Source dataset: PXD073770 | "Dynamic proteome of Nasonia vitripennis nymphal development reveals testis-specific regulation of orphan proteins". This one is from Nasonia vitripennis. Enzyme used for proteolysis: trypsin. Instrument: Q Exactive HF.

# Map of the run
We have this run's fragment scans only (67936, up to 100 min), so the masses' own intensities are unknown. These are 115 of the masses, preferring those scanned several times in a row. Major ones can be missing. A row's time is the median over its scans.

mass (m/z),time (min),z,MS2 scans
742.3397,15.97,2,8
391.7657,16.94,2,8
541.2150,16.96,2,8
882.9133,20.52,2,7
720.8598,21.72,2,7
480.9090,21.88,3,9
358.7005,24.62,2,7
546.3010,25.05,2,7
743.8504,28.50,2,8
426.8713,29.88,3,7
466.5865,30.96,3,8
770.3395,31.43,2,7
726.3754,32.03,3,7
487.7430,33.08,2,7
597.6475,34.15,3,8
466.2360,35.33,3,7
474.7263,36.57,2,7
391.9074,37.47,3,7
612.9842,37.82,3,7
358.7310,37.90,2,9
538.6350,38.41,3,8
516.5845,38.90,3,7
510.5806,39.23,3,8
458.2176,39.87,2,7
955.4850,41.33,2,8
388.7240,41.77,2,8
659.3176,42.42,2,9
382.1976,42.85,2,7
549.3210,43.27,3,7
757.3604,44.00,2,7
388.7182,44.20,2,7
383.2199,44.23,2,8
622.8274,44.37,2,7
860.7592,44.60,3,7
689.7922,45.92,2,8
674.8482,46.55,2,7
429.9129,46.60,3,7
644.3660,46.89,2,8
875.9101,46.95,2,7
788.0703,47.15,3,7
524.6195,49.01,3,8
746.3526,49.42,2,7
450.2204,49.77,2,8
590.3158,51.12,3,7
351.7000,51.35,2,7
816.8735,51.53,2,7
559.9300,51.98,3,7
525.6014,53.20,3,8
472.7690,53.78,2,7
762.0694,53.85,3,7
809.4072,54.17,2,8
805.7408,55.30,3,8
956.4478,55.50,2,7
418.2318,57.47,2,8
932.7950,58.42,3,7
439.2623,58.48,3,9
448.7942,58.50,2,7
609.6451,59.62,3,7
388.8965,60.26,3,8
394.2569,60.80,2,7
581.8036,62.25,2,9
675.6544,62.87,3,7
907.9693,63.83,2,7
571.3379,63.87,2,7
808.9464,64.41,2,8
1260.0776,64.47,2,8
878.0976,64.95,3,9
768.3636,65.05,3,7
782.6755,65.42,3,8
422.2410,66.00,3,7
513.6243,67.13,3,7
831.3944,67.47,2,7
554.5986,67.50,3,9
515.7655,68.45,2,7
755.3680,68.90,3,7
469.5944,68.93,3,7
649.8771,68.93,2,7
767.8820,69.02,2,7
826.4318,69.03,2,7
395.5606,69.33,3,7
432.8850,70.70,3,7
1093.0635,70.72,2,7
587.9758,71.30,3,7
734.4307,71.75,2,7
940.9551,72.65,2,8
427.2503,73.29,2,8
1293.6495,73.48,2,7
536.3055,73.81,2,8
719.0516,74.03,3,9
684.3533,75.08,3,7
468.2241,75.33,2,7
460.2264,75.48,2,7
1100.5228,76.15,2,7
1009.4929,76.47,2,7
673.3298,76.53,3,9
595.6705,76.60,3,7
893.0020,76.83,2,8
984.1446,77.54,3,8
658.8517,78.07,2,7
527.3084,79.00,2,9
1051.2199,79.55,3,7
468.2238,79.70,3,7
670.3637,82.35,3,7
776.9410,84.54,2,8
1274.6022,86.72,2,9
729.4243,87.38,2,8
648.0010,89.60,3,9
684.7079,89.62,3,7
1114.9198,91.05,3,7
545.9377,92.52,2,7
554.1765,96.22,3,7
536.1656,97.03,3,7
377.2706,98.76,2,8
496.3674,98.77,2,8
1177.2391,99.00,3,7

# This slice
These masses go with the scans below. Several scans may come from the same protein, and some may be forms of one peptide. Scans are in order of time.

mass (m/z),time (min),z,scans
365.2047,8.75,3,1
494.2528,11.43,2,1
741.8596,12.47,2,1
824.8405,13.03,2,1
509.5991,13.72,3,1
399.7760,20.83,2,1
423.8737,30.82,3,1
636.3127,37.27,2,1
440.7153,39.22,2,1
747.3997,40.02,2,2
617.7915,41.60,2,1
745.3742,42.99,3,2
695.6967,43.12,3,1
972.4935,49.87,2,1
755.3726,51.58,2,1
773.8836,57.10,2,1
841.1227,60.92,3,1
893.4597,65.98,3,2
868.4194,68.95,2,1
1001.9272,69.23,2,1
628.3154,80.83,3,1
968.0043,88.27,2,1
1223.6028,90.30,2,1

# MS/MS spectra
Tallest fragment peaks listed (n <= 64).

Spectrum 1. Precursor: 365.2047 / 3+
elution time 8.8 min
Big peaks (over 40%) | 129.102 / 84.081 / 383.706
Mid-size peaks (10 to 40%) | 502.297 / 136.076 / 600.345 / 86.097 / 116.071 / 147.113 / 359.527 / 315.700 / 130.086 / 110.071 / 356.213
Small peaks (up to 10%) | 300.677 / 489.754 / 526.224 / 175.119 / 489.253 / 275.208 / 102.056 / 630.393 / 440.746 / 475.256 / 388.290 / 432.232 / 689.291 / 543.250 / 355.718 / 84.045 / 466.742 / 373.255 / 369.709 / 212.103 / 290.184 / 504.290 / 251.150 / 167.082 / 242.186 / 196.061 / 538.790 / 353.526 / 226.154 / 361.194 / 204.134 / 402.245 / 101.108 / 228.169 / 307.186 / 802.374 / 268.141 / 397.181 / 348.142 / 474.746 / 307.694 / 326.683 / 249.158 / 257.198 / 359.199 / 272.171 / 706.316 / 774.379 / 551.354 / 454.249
What it could be:
* QREEYIKK (0.99)
Protein: U1-type domain-containing protein (A0A7M7G4I0)
Peak annotations:
147.113 y1
275.208 y2
388.290 y3
551.354 y4
543.250 b4
706.316 b5
129.102 y1-H2O
130.086 y1-NH3
257.198 y2-H2O
268.141 b2-NH3
397.181 b3-NH3
526.224 b4-NH3
689.291 b5-NH3
802.374 b6-NH3
359.199 precursor-H2O(3+)
359.527 precursor-NH3(3+)
84.045 E-H2O immonium
84.081 K-NH3 immonium
86.097 L/I immonium
101.108 K immonium
102.056 E immonium
136.076 Y immonium

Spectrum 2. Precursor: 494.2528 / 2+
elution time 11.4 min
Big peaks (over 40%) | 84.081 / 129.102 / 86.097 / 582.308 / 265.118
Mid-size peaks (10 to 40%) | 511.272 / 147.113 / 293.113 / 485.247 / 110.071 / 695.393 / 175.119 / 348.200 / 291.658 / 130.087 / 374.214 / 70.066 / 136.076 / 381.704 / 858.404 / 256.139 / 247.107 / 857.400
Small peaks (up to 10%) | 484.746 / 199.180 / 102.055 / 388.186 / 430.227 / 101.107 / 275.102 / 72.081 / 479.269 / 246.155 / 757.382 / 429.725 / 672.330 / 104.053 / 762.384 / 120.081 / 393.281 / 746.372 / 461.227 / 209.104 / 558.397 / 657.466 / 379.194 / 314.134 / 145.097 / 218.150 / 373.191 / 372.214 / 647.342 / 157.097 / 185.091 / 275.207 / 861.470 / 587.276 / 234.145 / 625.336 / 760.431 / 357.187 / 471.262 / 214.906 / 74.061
What it could be:
* EYIAHQAR (0.99)
Protein: FYVE-type domain-containing protein (A0A7M7QTY2)
Peak annotations:
175.119 y1
246.155 y2
374.214 y3
511.272 y4
256.139 y4(2+)
582.308 y5
291.658 y5(2+)
695.393 y6
348.200 y6(2+)
293.113 b2
357.187 y3-NH3
275.102 b2-H2O
388.186 b3-H2O
102.055 a1
265.118 a2
485.247 precursor-H2O(2+)
209.104 internal AH
86.097 L/I immonium
110.071 H immonium
136.076 Y immonium

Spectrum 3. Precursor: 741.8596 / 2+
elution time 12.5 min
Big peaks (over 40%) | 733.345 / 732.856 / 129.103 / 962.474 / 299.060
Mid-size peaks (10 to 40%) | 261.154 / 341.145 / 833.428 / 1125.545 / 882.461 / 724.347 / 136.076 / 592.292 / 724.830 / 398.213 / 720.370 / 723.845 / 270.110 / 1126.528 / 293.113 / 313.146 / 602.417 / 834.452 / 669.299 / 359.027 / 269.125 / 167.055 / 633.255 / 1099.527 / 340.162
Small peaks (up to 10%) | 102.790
What it could be:
* QGTAYELQGHHNK (0.99)
Protein: FYVE-type domain-containing protein (A0A7M7QTY2)
Peak annotations:
261.154 y2
398.213 y3
592.292 y5
833.428 y7
962.474 y8
1125.545 y9
129.103 y1-H2O
269.125 b3-H2O
270.110 b3-NH3
340.162 b4-H2O
341.145 b4-NH3
633.255 b6-NH3
732.856 precursor-H2O(2+)
733.345 precursor-NH3(2+)
293.113 internal YE
136.076 Y immonium

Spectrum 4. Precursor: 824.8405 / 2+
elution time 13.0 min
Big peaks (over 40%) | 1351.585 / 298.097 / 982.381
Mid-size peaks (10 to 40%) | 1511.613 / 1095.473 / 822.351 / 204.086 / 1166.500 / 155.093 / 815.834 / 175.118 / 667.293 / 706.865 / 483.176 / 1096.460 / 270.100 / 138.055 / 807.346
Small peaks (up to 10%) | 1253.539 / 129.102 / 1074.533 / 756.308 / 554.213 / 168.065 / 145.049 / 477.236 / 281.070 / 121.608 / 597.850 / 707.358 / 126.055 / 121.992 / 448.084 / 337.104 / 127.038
What it could be:
* HC[Carbamidomethyl]GQALC[Carbamidomethyl]ANC[Carbamidomethyl]SSQR (0.99)
Protein: FYVE-type domain-containing protein (A0A7M7QTY2)
Peak annotations:
175.118 y1
477.236 y4
822.351 y7
982.381 y8
1095.473 y9
1166.500 y10
1351.585 y12
1511.613 y13
756.308 y13(2+)
298.097 b2
483.176 b4
554.213 b5
667.293 b6
337.104 b3-H2O
270.100 a2
815.834 precursor-H2O(2+)

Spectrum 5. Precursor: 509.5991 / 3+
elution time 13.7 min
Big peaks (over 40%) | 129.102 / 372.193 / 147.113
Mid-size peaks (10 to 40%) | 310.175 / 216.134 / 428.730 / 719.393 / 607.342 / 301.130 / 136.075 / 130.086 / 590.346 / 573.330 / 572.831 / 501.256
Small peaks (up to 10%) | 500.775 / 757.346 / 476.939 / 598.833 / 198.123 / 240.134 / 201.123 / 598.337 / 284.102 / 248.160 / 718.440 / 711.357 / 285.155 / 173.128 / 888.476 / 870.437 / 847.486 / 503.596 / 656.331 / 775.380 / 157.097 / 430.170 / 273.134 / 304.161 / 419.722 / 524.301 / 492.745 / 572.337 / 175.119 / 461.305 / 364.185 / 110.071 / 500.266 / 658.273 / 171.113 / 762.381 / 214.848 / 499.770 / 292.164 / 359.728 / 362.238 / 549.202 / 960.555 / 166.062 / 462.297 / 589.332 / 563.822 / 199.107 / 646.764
What it could be: no confident match

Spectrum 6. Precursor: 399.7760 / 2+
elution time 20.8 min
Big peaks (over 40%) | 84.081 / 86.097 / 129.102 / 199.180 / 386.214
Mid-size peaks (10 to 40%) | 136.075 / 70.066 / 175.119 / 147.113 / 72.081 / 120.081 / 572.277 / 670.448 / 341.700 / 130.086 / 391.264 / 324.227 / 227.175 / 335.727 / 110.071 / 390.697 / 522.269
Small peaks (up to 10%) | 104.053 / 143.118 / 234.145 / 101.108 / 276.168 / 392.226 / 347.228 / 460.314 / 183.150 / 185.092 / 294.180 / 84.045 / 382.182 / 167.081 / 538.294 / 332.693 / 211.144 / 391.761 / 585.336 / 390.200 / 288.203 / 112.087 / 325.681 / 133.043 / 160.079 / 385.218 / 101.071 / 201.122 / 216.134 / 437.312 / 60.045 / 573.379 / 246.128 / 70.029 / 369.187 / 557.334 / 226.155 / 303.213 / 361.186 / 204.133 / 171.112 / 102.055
What it could be:
* KPILLSK (0.99)
Protein: FYVE-type domain-containing protein (A0A7M7QTY2)
Peak annotations:
147.113 y1
234.145 y2
347.228 y3
460.314 y4
670.448 y6
335.727 y6(2+)
226.155 b2
129.102 y1-H2O
130.086 y1-NH3
216.134 y2-H2O
101.108 a1
391.264 precursor-NH3(2+)
324.227 internal PIL
437.312 internal PILL
60.045 S immonium
70.066 P immonium
84.081 K-NH3 immonium
86.097 L/I immonium

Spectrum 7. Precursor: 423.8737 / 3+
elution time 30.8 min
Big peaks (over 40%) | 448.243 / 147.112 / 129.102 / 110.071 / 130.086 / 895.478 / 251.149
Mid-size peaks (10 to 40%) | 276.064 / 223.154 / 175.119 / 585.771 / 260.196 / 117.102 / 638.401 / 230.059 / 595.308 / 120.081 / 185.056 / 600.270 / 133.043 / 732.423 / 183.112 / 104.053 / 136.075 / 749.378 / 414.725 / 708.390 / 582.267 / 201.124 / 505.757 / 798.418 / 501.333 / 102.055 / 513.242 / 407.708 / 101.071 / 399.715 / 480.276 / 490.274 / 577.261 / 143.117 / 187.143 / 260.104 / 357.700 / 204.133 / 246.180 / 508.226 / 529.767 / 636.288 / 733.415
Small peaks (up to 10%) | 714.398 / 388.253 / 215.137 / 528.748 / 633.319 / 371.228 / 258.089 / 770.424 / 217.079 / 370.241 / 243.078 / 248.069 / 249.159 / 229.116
What it could be:
* VC[Carbamidomethyl]DPC[Carbamidomethyl]HIQLK (0.99)
Protein: FYVE-type domain-containing protein (A0A7M7QTY2)
Peak annotations:
147.112 y1
260.196 y2
388.253 y3
501.333 y4
638.401 y5
798.418 y6
399.715 y6(2+)
895.478 y7
448.243 y7(2+)
505.757 y8(2+)
585.771 y9(2+)
260.104 b2
129.102 y1-H2O
130.086 y1-NH3
370.241 y3-H2O
371.228 y3-NH3
577.261 y9-NH3(2+)
248.069 internal C[Carbamidomethyl]D-CO
258.089 internal PC[Carbamidomethyl]
276.064 internal C[Carbamidomethyl]D
636.288 internal PC[Carbamidomethyl]HIQ
749.378 internal PC[Carbamidomethyl]HIQL
101.071 Q immonium
110.071 H immonium
133.043 C(cam) immonium
Probably mixed in: HIDFSVK (2+), giving y2 246.180, b2 251.149, y4 480.276, b4 513.242, y5 595.308, b5 600.270, y6 708.390

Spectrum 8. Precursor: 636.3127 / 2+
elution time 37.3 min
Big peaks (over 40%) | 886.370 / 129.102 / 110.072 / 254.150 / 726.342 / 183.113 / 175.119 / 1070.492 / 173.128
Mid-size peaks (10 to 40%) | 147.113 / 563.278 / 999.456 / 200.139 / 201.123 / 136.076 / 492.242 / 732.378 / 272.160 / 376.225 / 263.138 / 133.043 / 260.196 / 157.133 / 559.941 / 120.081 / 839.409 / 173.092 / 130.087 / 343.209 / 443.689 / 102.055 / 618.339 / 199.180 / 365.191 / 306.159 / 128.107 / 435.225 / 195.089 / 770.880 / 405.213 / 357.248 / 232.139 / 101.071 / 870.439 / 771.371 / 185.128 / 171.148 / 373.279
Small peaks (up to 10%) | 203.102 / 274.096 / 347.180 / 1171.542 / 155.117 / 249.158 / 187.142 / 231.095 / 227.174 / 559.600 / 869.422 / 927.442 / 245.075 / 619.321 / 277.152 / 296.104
What it could be:
* VTALC[Carbamidomethyl]YASTER via the M+1 peak (0.99)
Protein: FYVE-type domain-containing protein (A0A7M7QTY2)
Peak annotations:
175.119 y1
405.213 y3
492.242 y4
563.278 y5
726.342 y6
886.370 y7
443.689 y7(2+)
999.456 y8
1070.492 y9
1171.542 y10
201.123 b2
272.160 b3
183.113 b2-H2O
254.150 b3-H2O
173.128 a2
157.133 internal AL-CO
173.092 internal TA
185.128 internal AL
203.102 internal TE-CO
231.095 internal TE
102.055 E immonium
133.043 C(cam) immonium
136.076 Y immonium

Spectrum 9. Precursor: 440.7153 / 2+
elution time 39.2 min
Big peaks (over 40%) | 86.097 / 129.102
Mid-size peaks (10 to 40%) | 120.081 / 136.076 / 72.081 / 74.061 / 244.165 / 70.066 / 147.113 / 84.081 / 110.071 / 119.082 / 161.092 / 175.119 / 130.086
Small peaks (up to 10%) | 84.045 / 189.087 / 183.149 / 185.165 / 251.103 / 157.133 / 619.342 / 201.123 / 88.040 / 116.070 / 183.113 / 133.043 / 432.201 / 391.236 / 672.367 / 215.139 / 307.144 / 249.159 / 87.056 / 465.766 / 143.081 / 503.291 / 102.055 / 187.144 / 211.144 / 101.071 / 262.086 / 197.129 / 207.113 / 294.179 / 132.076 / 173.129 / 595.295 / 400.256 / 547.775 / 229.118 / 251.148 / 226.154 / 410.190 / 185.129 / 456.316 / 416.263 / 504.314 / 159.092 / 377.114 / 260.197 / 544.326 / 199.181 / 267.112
What it could be:
* TC[Carbamidomethyl]DIFPK (0.99)
Protein: U1-type domain-containing protein (A0A7M7G4I0)
Peak annotations:
147.113 y1
244.165 y2
391.236 y3
504.314 y4
619.342 y5
262.086 b2
377.114 b3
129.102 y1-H2O
130.086 y1-NH3
226.154 y2-H2O
74.061 a1
432.201 precursor-NH3(2+)
201.123 internal DI-CO
229.118 internal DI
70.066 P immonium
84.081 K-NH3 immonium
86.097 L/I immonium
88.040 D immonium
120.081 F immonium
133.043 C(cam) immonium

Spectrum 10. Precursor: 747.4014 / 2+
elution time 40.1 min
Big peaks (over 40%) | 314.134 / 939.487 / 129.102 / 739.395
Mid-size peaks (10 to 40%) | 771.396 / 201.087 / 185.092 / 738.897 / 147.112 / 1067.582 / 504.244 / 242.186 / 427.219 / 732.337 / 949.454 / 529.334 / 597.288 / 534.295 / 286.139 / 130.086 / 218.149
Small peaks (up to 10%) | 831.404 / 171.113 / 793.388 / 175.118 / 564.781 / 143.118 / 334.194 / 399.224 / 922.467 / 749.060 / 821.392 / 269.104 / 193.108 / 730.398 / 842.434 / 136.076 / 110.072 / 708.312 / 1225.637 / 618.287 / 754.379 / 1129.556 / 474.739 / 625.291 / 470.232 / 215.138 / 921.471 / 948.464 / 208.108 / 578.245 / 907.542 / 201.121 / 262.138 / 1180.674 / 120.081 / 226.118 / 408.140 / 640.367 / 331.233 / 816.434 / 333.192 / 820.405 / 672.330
What it could be:
* [Acetyl]-AAEIKPAPGINQDK (0.99)
Protein: FYVE-type domain-containing protein (A0A7M7QTY2)
Peak annotations:
147.112 y1
262.138 y2
504.244 y4
771.396 y7
842.434 y8
939.487 y9
1067.582 y10
534.295 y10(2+)
1180.674 y11
185.092 b2
314.134 b3
427.219 b4
129.102 y1-H2O
130.086 y1-NH3
754.379 y7-NH3
921.471 y9-H2O
922.467 y9-NH3
286.139 a3
399.224 a4
143.118 internal GI-CO
171.113 internal GI
201.087 internal AE
226.118 internal APG
242.186 internal IK
625.291 internal PGINQD

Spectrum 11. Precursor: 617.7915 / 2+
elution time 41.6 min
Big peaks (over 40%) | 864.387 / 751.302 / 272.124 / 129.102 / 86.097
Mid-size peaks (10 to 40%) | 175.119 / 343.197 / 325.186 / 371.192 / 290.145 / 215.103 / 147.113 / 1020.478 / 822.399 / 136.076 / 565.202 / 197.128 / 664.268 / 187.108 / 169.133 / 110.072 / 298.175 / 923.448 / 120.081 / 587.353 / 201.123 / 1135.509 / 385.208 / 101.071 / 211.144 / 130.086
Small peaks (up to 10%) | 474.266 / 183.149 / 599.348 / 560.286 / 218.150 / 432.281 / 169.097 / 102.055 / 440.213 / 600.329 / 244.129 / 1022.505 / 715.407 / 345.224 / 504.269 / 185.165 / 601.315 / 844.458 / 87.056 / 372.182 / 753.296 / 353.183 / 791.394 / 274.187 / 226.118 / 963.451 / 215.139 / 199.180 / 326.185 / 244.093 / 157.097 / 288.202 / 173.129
What it could be:
* VDGVISVC[Carbamidomethyl]DDR (0.99)
Protein: FYVE-type domain-containing protein (A0A7M7QTY2)
Peak annotations:
175.119 y1
290.145 y2
565.202 y4
664.268 y5
751.302 y6
864.387 y7
963.451 y8
1020.478 y9
1135.509 y10
215.103 b2
272.124 b3
371.192 b4
353.183 b4-H2O
187.108 a2
244.129 a3
343.197 a4
129.102 internal GV-CO
157.097 internal GV
173.129 internal IS-CO
201.123 internal IS
385.208 internal DGVI
86.097 L/I immonium

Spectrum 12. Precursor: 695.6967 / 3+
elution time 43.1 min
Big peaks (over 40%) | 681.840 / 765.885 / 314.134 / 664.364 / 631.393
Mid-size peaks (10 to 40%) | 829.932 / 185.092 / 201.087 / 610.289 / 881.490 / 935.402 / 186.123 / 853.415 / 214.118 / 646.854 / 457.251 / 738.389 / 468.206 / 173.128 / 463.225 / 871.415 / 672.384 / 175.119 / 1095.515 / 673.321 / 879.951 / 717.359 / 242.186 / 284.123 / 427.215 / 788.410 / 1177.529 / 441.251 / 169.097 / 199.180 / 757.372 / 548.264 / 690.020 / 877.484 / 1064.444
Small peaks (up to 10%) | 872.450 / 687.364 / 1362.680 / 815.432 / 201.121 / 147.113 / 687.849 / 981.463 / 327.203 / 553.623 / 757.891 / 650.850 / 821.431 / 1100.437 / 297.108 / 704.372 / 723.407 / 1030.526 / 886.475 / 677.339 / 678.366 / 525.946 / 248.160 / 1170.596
Compared with scan 10, the neutral mass is about 591.28 Da heavier. The peaks in common include that scan's b2, b3 and b4. Shifted by that mass, divided by the ion's charge: that scan's y1 to 738.389 (y6 here), y2 to 853.415 (y7 here), y4 to 1095.515 (y9 here), y7 to 1362.680 (y12 here), y10(2+) to 829.932 (y15(2+) here).
What it could be:
* [Acetyl]-AAEIKPAPGINQDKFSSNR (0.99)
Protein: FYVE-type domain-containing protein (A0A7M7QTY2)
Peak annotations:
175.119 y1
463.225 y4
610.289 y5
738.389 y6
853.415 y7
1095.515 y9
548.264 y9(2+)
1362.680 y12
681.840 y12(2+)
717.359 y13(2+)
765.885 y14(2+)
829.932 y15(2+)
886.475 y16(2+)
185.092 b2
314.134 b3
427.215 b4
723.407 b7
877.484 b9
673.321 y12-NH3(2+)
757.372 y14-NH3(2+)
690.020 precursor-NH3(3+)
169.097 internal PA
201.087 internal AE
242.186 internal IK

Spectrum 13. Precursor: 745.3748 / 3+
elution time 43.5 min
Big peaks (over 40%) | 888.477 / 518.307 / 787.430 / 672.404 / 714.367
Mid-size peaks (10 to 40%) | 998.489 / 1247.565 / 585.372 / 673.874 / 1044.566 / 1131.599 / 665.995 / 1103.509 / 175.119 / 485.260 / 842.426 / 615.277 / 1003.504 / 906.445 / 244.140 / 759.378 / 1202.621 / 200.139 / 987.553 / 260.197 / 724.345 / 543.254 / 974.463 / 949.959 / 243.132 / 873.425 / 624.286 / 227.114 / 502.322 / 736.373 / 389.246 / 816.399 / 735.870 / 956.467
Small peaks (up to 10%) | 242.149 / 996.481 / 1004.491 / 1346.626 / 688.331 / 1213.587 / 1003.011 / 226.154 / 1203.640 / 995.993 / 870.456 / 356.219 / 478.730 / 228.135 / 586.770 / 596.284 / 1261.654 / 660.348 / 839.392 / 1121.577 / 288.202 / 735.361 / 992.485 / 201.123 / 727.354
What it could be:
* SRPPSYAGGTESGVTDSPVTLR (0.99)
Protein: ArfGAP with SH3 domain, ANK repeat and PH domain-containing protein (100117342, A0A7M7IZZ3)
Peak annotations:
175.119 y1
288.202 y2
389.246 y3
585.372 y5
672.404 y6
787.430 y7
888.477 y8
987.553 y9
1044.566 y10
1131.599 y11
995.993 y20(2+)
244.140 b2
759.378 b7
816.399 b8
873.425 b9
974.463 b10
1103.509 b11
1247.565 b13
624.286 b13(2+)
1346.626 b14
724.345 b15(2+)
227.114 b2-NH3
956.467 b10-H2O
478.730 b10-H2O(2+)
543.254 b11-H2O(2+)
586.770 b12-H2O(2+)
615.277 b13-H2O(2+)
201.123 internal VT

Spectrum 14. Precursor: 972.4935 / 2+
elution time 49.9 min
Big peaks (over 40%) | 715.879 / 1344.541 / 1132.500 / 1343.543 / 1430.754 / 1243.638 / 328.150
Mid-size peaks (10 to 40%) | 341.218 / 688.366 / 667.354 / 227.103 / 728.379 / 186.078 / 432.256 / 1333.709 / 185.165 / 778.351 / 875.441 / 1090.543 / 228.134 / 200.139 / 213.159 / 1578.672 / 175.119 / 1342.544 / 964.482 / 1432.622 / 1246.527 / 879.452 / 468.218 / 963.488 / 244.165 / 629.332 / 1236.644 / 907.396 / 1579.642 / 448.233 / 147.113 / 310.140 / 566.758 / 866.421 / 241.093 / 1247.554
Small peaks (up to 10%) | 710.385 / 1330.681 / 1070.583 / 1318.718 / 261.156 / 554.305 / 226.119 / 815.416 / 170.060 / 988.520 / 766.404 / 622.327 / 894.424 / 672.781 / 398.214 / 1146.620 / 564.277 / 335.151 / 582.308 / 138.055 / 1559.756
What it could be:
* VIATDNSPSALFSSGVHNK (0.99)
Protein: DE-cadherin (A0A7M7QH77)
Peak annotations:
147.113 y1
261.156 y2
398.214 y3
554.305 y5
728.379 y7
875.441 y8
988.520 y9
1243.638 y12
622.327 y12(2+)
1330.681 y13
1559.756 y15
866.421 y17(2+)
213.159 b2
185.165 a2
963.488 precursor-H2O(2+)

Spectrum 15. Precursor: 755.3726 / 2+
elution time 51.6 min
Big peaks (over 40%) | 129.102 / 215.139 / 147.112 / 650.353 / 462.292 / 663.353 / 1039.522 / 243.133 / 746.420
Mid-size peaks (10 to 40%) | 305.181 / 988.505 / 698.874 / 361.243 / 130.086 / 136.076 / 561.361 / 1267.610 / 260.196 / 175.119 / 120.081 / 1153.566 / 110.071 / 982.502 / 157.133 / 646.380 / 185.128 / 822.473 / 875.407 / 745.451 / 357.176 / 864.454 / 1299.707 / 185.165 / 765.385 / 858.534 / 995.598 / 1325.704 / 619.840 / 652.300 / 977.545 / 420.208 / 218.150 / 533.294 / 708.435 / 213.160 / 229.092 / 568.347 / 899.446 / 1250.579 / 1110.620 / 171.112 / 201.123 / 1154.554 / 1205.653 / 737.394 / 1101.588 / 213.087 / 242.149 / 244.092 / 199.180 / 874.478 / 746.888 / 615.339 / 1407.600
What it could be:
* LENNGC[Carbamidomethyl]NFVTTLK (0.99)
Protein: FYVE-type domain-containing protein (A0A7M7QTY2)
Peak annotations:
147.112 y1
260.196 y2
361.243 y3
462.292 y4
561.361 y5
708.435 y6
822.473 y7
982.502 y8
1039.522 y9
1153.566 y10
1267.610 y11
243.133 b2
357.176 b3
129.102 y1-H2O
130.086 y1-NH3
1250.579 y11-NH3
215.139 a2
120.081 F immonium
Probably mixed in: IASGADHLVLLDSAK (2+), giving b2 185.128, y2 218.150, y3 305.181, y4 420.208, y5 533.294, y6 646.380, b7 652.300, b8 765.385, y8 858.534, b9 864.454, b10 977.545, y10 1110.620, b12 1205.653, y13 1325.704

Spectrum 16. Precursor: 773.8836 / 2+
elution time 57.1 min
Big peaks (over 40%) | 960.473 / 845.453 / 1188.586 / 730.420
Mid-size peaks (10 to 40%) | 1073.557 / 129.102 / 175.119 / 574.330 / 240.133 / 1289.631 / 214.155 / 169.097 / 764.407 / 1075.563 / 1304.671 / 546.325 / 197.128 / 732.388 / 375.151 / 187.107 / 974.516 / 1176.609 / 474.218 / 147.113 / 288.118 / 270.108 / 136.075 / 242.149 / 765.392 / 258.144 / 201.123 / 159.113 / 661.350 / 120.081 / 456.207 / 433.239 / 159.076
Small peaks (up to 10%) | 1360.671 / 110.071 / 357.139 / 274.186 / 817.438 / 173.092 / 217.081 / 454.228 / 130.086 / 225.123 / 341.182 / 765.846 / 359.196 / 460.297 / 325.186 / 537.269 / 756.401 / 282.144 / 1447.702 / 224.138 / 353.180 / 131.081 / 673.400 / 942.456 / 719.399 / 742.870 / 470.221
What it could be:
* VSATDIDDGVNSVVR (0.90)
Protein: DE-cadherin (A0A7M7QH77)
Peak annotations:
175.119 y1
274.186 y2
574.330 y5
673.400 y6
730.420 y7
845.453 y8
960.473 y9
1073.557 y10
1188.586 y11
1289.631 y12
1360.671 y13
1447.702 y14
187.107 b2
258.144 b3
359.196 b4
474.218 b5
942.456 y9-H2O
169.097 b2-H2O
240.133 b3-H2O
341.182 b4-H2O
456.207 b5-H2O
159.113 a2
131.081 internal SA-CO
159.076 internal SA
173.092 internal AT
217.081 internal TD
270.108 internal ATD-H2O
288.118 internal ATD
375.151 internal SATD
Probably mixed in: QLGATTELADLGTQK (2+), giving y1 147.113, b2 242.149, y4 433.239, y5 546.325, y6 661.350, y7 732.388, y9 974.516, y10 1075.563, y11 1176.609, y13 1304.671

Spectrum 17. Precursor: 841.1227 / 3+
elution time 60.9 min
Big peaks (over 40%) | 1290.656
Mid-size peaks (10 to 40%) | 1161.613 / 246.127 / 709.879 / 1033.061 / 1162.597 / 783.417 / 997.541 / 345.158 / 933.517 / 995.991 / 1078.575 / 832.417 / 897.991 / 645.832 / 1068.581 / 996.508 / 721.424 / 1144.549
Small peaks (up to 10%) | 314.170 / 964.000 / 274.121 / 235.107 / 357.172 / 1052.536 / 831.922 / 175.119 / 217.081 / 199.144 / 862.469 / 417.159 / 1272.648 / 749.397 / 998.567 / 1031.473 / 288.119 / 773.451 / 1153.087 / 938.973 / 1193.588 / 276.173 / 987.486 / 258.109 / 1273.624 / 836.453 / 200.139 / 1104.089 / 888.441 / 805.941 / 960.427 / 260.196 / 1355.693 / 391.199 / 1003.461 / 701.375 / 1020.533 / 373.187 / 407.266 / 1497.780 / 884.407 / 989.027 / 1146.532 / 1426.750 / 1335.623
What it could be:
* VVDAAAQAALLAAANAAGNRPEEAKK via the M+1 peak (0.99)
Protein: U1-type domain-containing protein (A0A7M7G4I0)
Peak annotations:
701.375 y6
1355.693 y13
1426.750 y14
1497.780 y15
749.397 y15(2+)
805.941 y16(2+)
862.469 y17(2+)
897.991 y18(2+)
933.517 y19(2+)
997.541 y20(2+)
1033.061 y21(2+)
1068.581 y22(2+)
1104.089 y23(2+)
1161.613 y24(2+)
199.144 b2
314.170 b3
989.027 y20-NH3(2+)
1153.087 y24-NH3(2+)
258.109 internal DAA

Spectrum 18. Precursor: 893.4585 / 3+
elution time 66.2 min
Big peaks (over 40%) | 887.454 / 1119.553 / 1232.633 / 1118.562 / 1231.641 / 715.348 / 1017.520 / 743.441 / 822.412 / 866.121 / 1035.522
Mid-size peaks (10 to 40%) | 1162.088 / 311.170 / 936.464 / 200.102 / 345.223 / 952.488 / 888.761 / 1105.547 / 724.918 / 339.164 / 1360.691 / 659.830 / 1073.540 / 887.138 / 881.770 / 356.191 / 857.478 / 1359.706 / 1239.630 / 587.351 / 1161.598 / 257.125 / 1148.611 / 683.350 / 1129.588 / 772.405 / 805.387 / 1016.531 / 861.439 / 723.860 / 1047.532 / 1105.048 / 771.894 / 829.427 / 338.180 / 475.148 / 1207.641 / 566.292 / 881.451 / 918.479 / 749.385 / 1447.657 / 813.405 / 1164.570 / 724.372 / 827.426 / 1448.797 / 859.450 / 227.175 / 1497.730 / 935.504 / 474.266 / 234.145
What it could be: no peptide assigned

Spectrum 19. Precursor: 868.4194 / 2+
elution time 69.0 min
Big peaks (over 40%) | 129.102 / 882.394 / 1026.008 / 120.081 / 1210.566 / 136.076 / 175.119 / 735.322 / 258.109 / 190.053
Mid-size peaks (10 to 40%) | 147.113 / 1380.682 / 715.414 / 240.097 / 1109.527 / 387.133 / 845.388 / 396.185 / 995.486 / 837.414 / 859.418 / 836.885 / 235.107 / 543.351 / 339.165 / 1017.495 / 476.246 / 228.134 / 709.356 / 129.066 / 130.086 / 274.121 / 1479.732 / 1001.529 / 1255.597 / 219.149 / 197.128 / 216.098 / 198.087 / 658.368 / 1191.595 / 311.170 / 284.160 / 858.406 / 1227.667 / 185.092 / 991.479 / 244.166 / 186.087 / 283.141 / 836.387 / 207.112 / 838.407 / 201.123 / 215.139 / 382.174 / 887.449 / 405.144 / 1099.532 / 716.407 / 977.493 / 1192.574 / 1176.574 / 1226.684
What it could be:
* YAFVGDYSGQIQM[Oxidation]LK (0.45)
Protein: FYVE-type domain-containing protein (A0A7M7QTY2), if the peptide is right
Peak annotations:
147.113 y1
1255.597 y11
235.107 b2
382.174 b3
129.102 y1-H2O
130.086 y1-NH3
1191.595 y11-CH4SO
207.112 a2
859.418 precursor-H2O(2+)
120.081 F immonium
136.076 Y immonium

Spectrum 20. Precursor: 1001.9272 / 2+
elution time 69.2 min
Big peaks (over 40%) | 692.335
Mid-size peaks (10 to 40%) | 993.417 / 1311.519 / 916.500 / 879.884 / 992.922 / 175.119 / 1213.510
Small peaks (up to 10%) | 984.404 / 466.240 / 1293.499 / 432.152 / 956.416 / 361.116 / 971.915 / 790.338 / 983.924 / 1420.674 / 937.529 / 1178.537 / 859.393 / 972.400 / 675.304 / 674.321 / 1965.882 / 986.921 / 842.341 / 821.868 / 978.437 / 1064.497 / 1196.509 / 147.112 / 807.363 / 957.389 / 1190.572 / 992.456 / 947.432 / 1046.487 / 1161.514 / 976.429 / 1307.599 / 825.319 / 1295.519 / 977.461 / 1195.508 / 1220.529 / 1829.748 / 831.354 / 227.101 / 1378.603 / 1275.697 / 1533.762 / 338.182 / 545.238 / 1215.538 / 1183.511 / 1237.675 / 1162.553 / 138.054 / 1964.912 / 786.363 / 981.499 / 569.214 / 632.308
What it could be: not identified

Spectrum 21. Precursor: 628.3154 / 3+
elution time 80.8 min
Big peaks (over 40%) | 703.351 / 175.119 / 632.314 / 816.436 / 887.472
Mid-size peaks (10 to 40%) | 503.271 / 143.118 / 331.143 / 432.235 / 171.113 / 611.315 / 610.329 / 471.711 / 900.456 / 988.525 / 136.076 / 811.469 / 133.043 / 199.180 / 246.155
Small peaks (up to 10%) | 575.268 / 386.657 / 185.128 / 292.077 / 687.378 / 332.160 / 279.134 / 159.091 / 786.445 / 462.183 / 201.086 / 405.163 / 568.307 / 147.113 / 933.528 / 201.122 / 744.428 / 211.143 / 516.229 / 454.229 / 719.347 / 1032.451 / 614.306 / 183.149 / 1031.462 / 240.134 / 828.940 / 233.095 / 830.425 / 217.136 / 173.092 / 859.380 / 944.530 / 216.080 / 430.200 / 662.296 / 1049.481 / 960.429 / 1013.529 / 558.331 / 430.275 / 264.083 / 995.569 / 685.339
What it could be: not identified

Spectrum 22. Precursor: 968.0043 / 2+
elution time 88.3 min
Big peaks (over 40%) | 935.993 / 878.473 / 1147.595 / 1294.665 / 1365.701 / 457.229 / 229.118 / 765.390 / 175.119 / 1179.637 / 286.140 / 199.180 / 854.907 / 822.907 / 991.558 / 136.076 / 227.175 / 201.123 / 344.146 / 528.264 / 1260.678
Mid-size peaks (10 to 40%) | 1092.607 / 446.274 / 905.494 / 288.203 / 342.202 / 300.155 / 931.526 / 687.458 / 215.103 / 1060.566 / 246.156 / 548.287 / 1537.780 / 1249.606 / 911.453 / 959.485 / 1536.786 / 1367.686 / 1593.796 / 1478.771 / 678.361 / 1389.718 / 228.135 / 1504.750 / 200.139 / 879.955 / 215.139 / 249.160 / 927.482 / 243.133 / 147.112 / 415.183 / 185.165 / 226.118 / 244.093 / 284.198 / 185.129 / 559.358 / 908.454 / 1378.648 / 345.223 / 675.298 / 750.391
What it could be:
* IDIDLADSTILSNFEIR (0.99)
Protein: DE-cadherin (A0A7M7QH77)
Peak annotations:
175.119 y1
288.203 y2
678.361 y5
765.390 y6
878.473 y7
991.558 y8
1092.607 y9
1179.637 y10
1294.665 y11
1365.701 y12
229.118 b2
342.202 b3
457.229 b4
201.123 a2
185.129 internal LA
199.180 internal IL-CO
215.139 internal TI
227.175 internal IL
243.133 internal EI
300.155 internal DLA
344.146 internal DID
415.183 internal DLAD

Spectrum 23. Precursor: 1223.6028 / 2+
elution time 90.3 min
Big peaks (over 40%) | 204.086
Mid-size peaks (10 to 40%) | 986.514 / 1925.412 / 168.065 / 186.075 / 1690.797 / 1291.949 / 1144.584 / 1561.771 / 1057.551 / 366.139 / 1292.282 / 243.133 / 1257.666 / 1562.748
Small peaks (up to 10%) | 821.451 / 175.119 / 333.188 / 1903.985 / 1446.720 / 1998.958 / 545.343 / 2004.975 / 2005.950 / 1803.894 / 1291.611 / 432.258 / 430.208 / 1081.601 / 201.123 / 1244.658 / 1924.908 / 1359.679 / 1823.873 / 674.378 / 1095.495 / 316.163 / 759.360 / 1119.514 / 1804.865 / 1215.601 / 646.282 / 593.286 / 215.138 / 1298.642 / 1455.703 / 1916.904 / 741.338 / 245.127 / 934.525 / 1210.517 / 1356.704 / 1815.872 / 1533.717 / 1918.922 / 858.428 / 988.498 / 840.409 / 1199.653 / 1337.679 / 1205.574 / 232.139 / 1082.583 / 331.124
What it could be:
* LEAQSNIEDSDYFLFELVTGR (0.90)
Protein: DE-cadherin (A0A7M7QH77)
Peak annotations:
175.119 y1
232.139 y2
333.188 y3
432.258 y4
545.343 y5
674.378 y6
821.451 y7
934.525 y8
1081.601 y9
1244.658 y10
1359.679 y11
1446.720 y12
1561.771 y13
1690.797 y14
1803.894 y15
2004.975 y17
243.133 b2
316.163 y3-NH3
215.138 a2

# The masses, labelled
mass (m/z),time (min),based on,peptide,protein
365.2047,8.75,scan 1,QREEYIKK,U1-type domain-containing protein (A0A7M7G4I0)
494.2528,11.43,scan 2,EYIAHQAR,FYVE-type domain-containing protein (A0A7M7QTY2)
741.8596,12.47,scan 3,QGTAYELQGHHNK,FYVE-type domain-containing protein (A0A7M7QTY2)
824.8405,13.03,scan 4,HC[Carbamidomethyl]GQALC[Carbamidomethyl]ANC[Carbamidomethyl]SSQR,FYVE-type domain-containing protein (A0A7M7QTY2)
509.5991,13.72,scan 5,not assigned,-
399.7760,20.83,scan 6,KPILLSK,FYVE-type domain-containing protein (A0A7M7QTY2)
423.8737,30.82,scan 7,VC[Carbamidomethyl]DPC[Carbamidomethyl]HIQLK,FYVE-type domain-containing protein (A0A7M7QTY2)
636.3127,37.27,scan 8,VTALC[Carbamidomethyl]YASTER via the M+1 peak,FYVE-type domain-containing protein (A0A7M7QTY2)
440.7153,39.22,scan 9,TC[Carbamidomethyl]DIFPK,U1-type domain-containing protein (A0A7M7G4I0)
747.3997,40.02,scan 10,[Acetyl]-AAEIKPAPGINQDK,FYVE-type domain-containing protein (A0A7M7QTY2)
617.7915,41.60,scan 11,VDGVISVC[Carbamidomethyl]DDR,FYVE-type domain-containing protein (A0A7M7QTY2)
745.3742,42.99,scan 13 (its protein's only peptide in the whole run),SRPPSYAGGTESGVTDSPVTLR,"ArfGAP with SH3 domain, ANK repeat and PH domain-containing protein (A0A7M7IZZ3) (rests on one peptide)"
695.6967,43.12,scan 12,[Acetyl]-AAEIKPAPGINQDKFSSNR,FYVE-type domain-containing protein (A0A7M7QTY2)
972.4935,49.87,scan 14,VIATDNSPSALFSSGVHNK,DE-cadherin (A0A7M7QH77)
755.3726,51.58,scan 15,LENNGC[Carbamidomethyl]NFVTTLK,FYVE-type domain-containing protein (A0A7M7QTY2)
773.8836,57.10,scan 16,VSATDIDDGVNSVVR,DE-cadherin (A0A7M7QH77)
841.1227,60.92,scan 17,VVDAAAQAALLAAANAAGNRPEEAKK via the M+1 peak,U1-type domain-containing protein (A0A7M7G4I0)
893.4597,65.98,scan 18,not assigned,-
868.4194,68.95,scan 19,YAFVGDYSGQIQM[Oxidation]LK (only a guess),"FYVE-type domain-containing protein (A0A7M7QTY2), if the peptide is right"
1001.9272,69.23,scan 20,not assigned,-
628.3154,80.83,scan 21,not assigned,-
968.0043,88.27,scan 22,IDIDLADSTILSNFEIR,DE-cadherin (A0A7M7QH77)
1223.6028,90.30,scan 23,LEAQSNIEDSDYFLFELVTGR,DE-cadherin (A0A7M7QH77)

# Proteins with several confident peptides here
- Scans 1, 9 and 17: 3 peptides of U1-type domain-containing protein (A0A7M7G4I0). These scans cover residues 193-218, 235-242 and 364-370 of its 1119 residues.
- Scans 2, 3, 4, 6, 7, 8, 10, 11, 12 and 15: 10 peptides of FYVE-type domain-containing protein (A0A7M7QTY2). These scans cover residues 2-27, 44-54, 117-124, 192-204, 240-263, 324-337 and 351-360 of its 408 residues. Scan 19 may belong here too.
- Scans 14, 16, 22 and 23: 4 peptides of DE-cadherin (A0A7M7QH77). These scans cover residues 214-228, 325-345, 485-503 and 773-789 of its 1512 residues.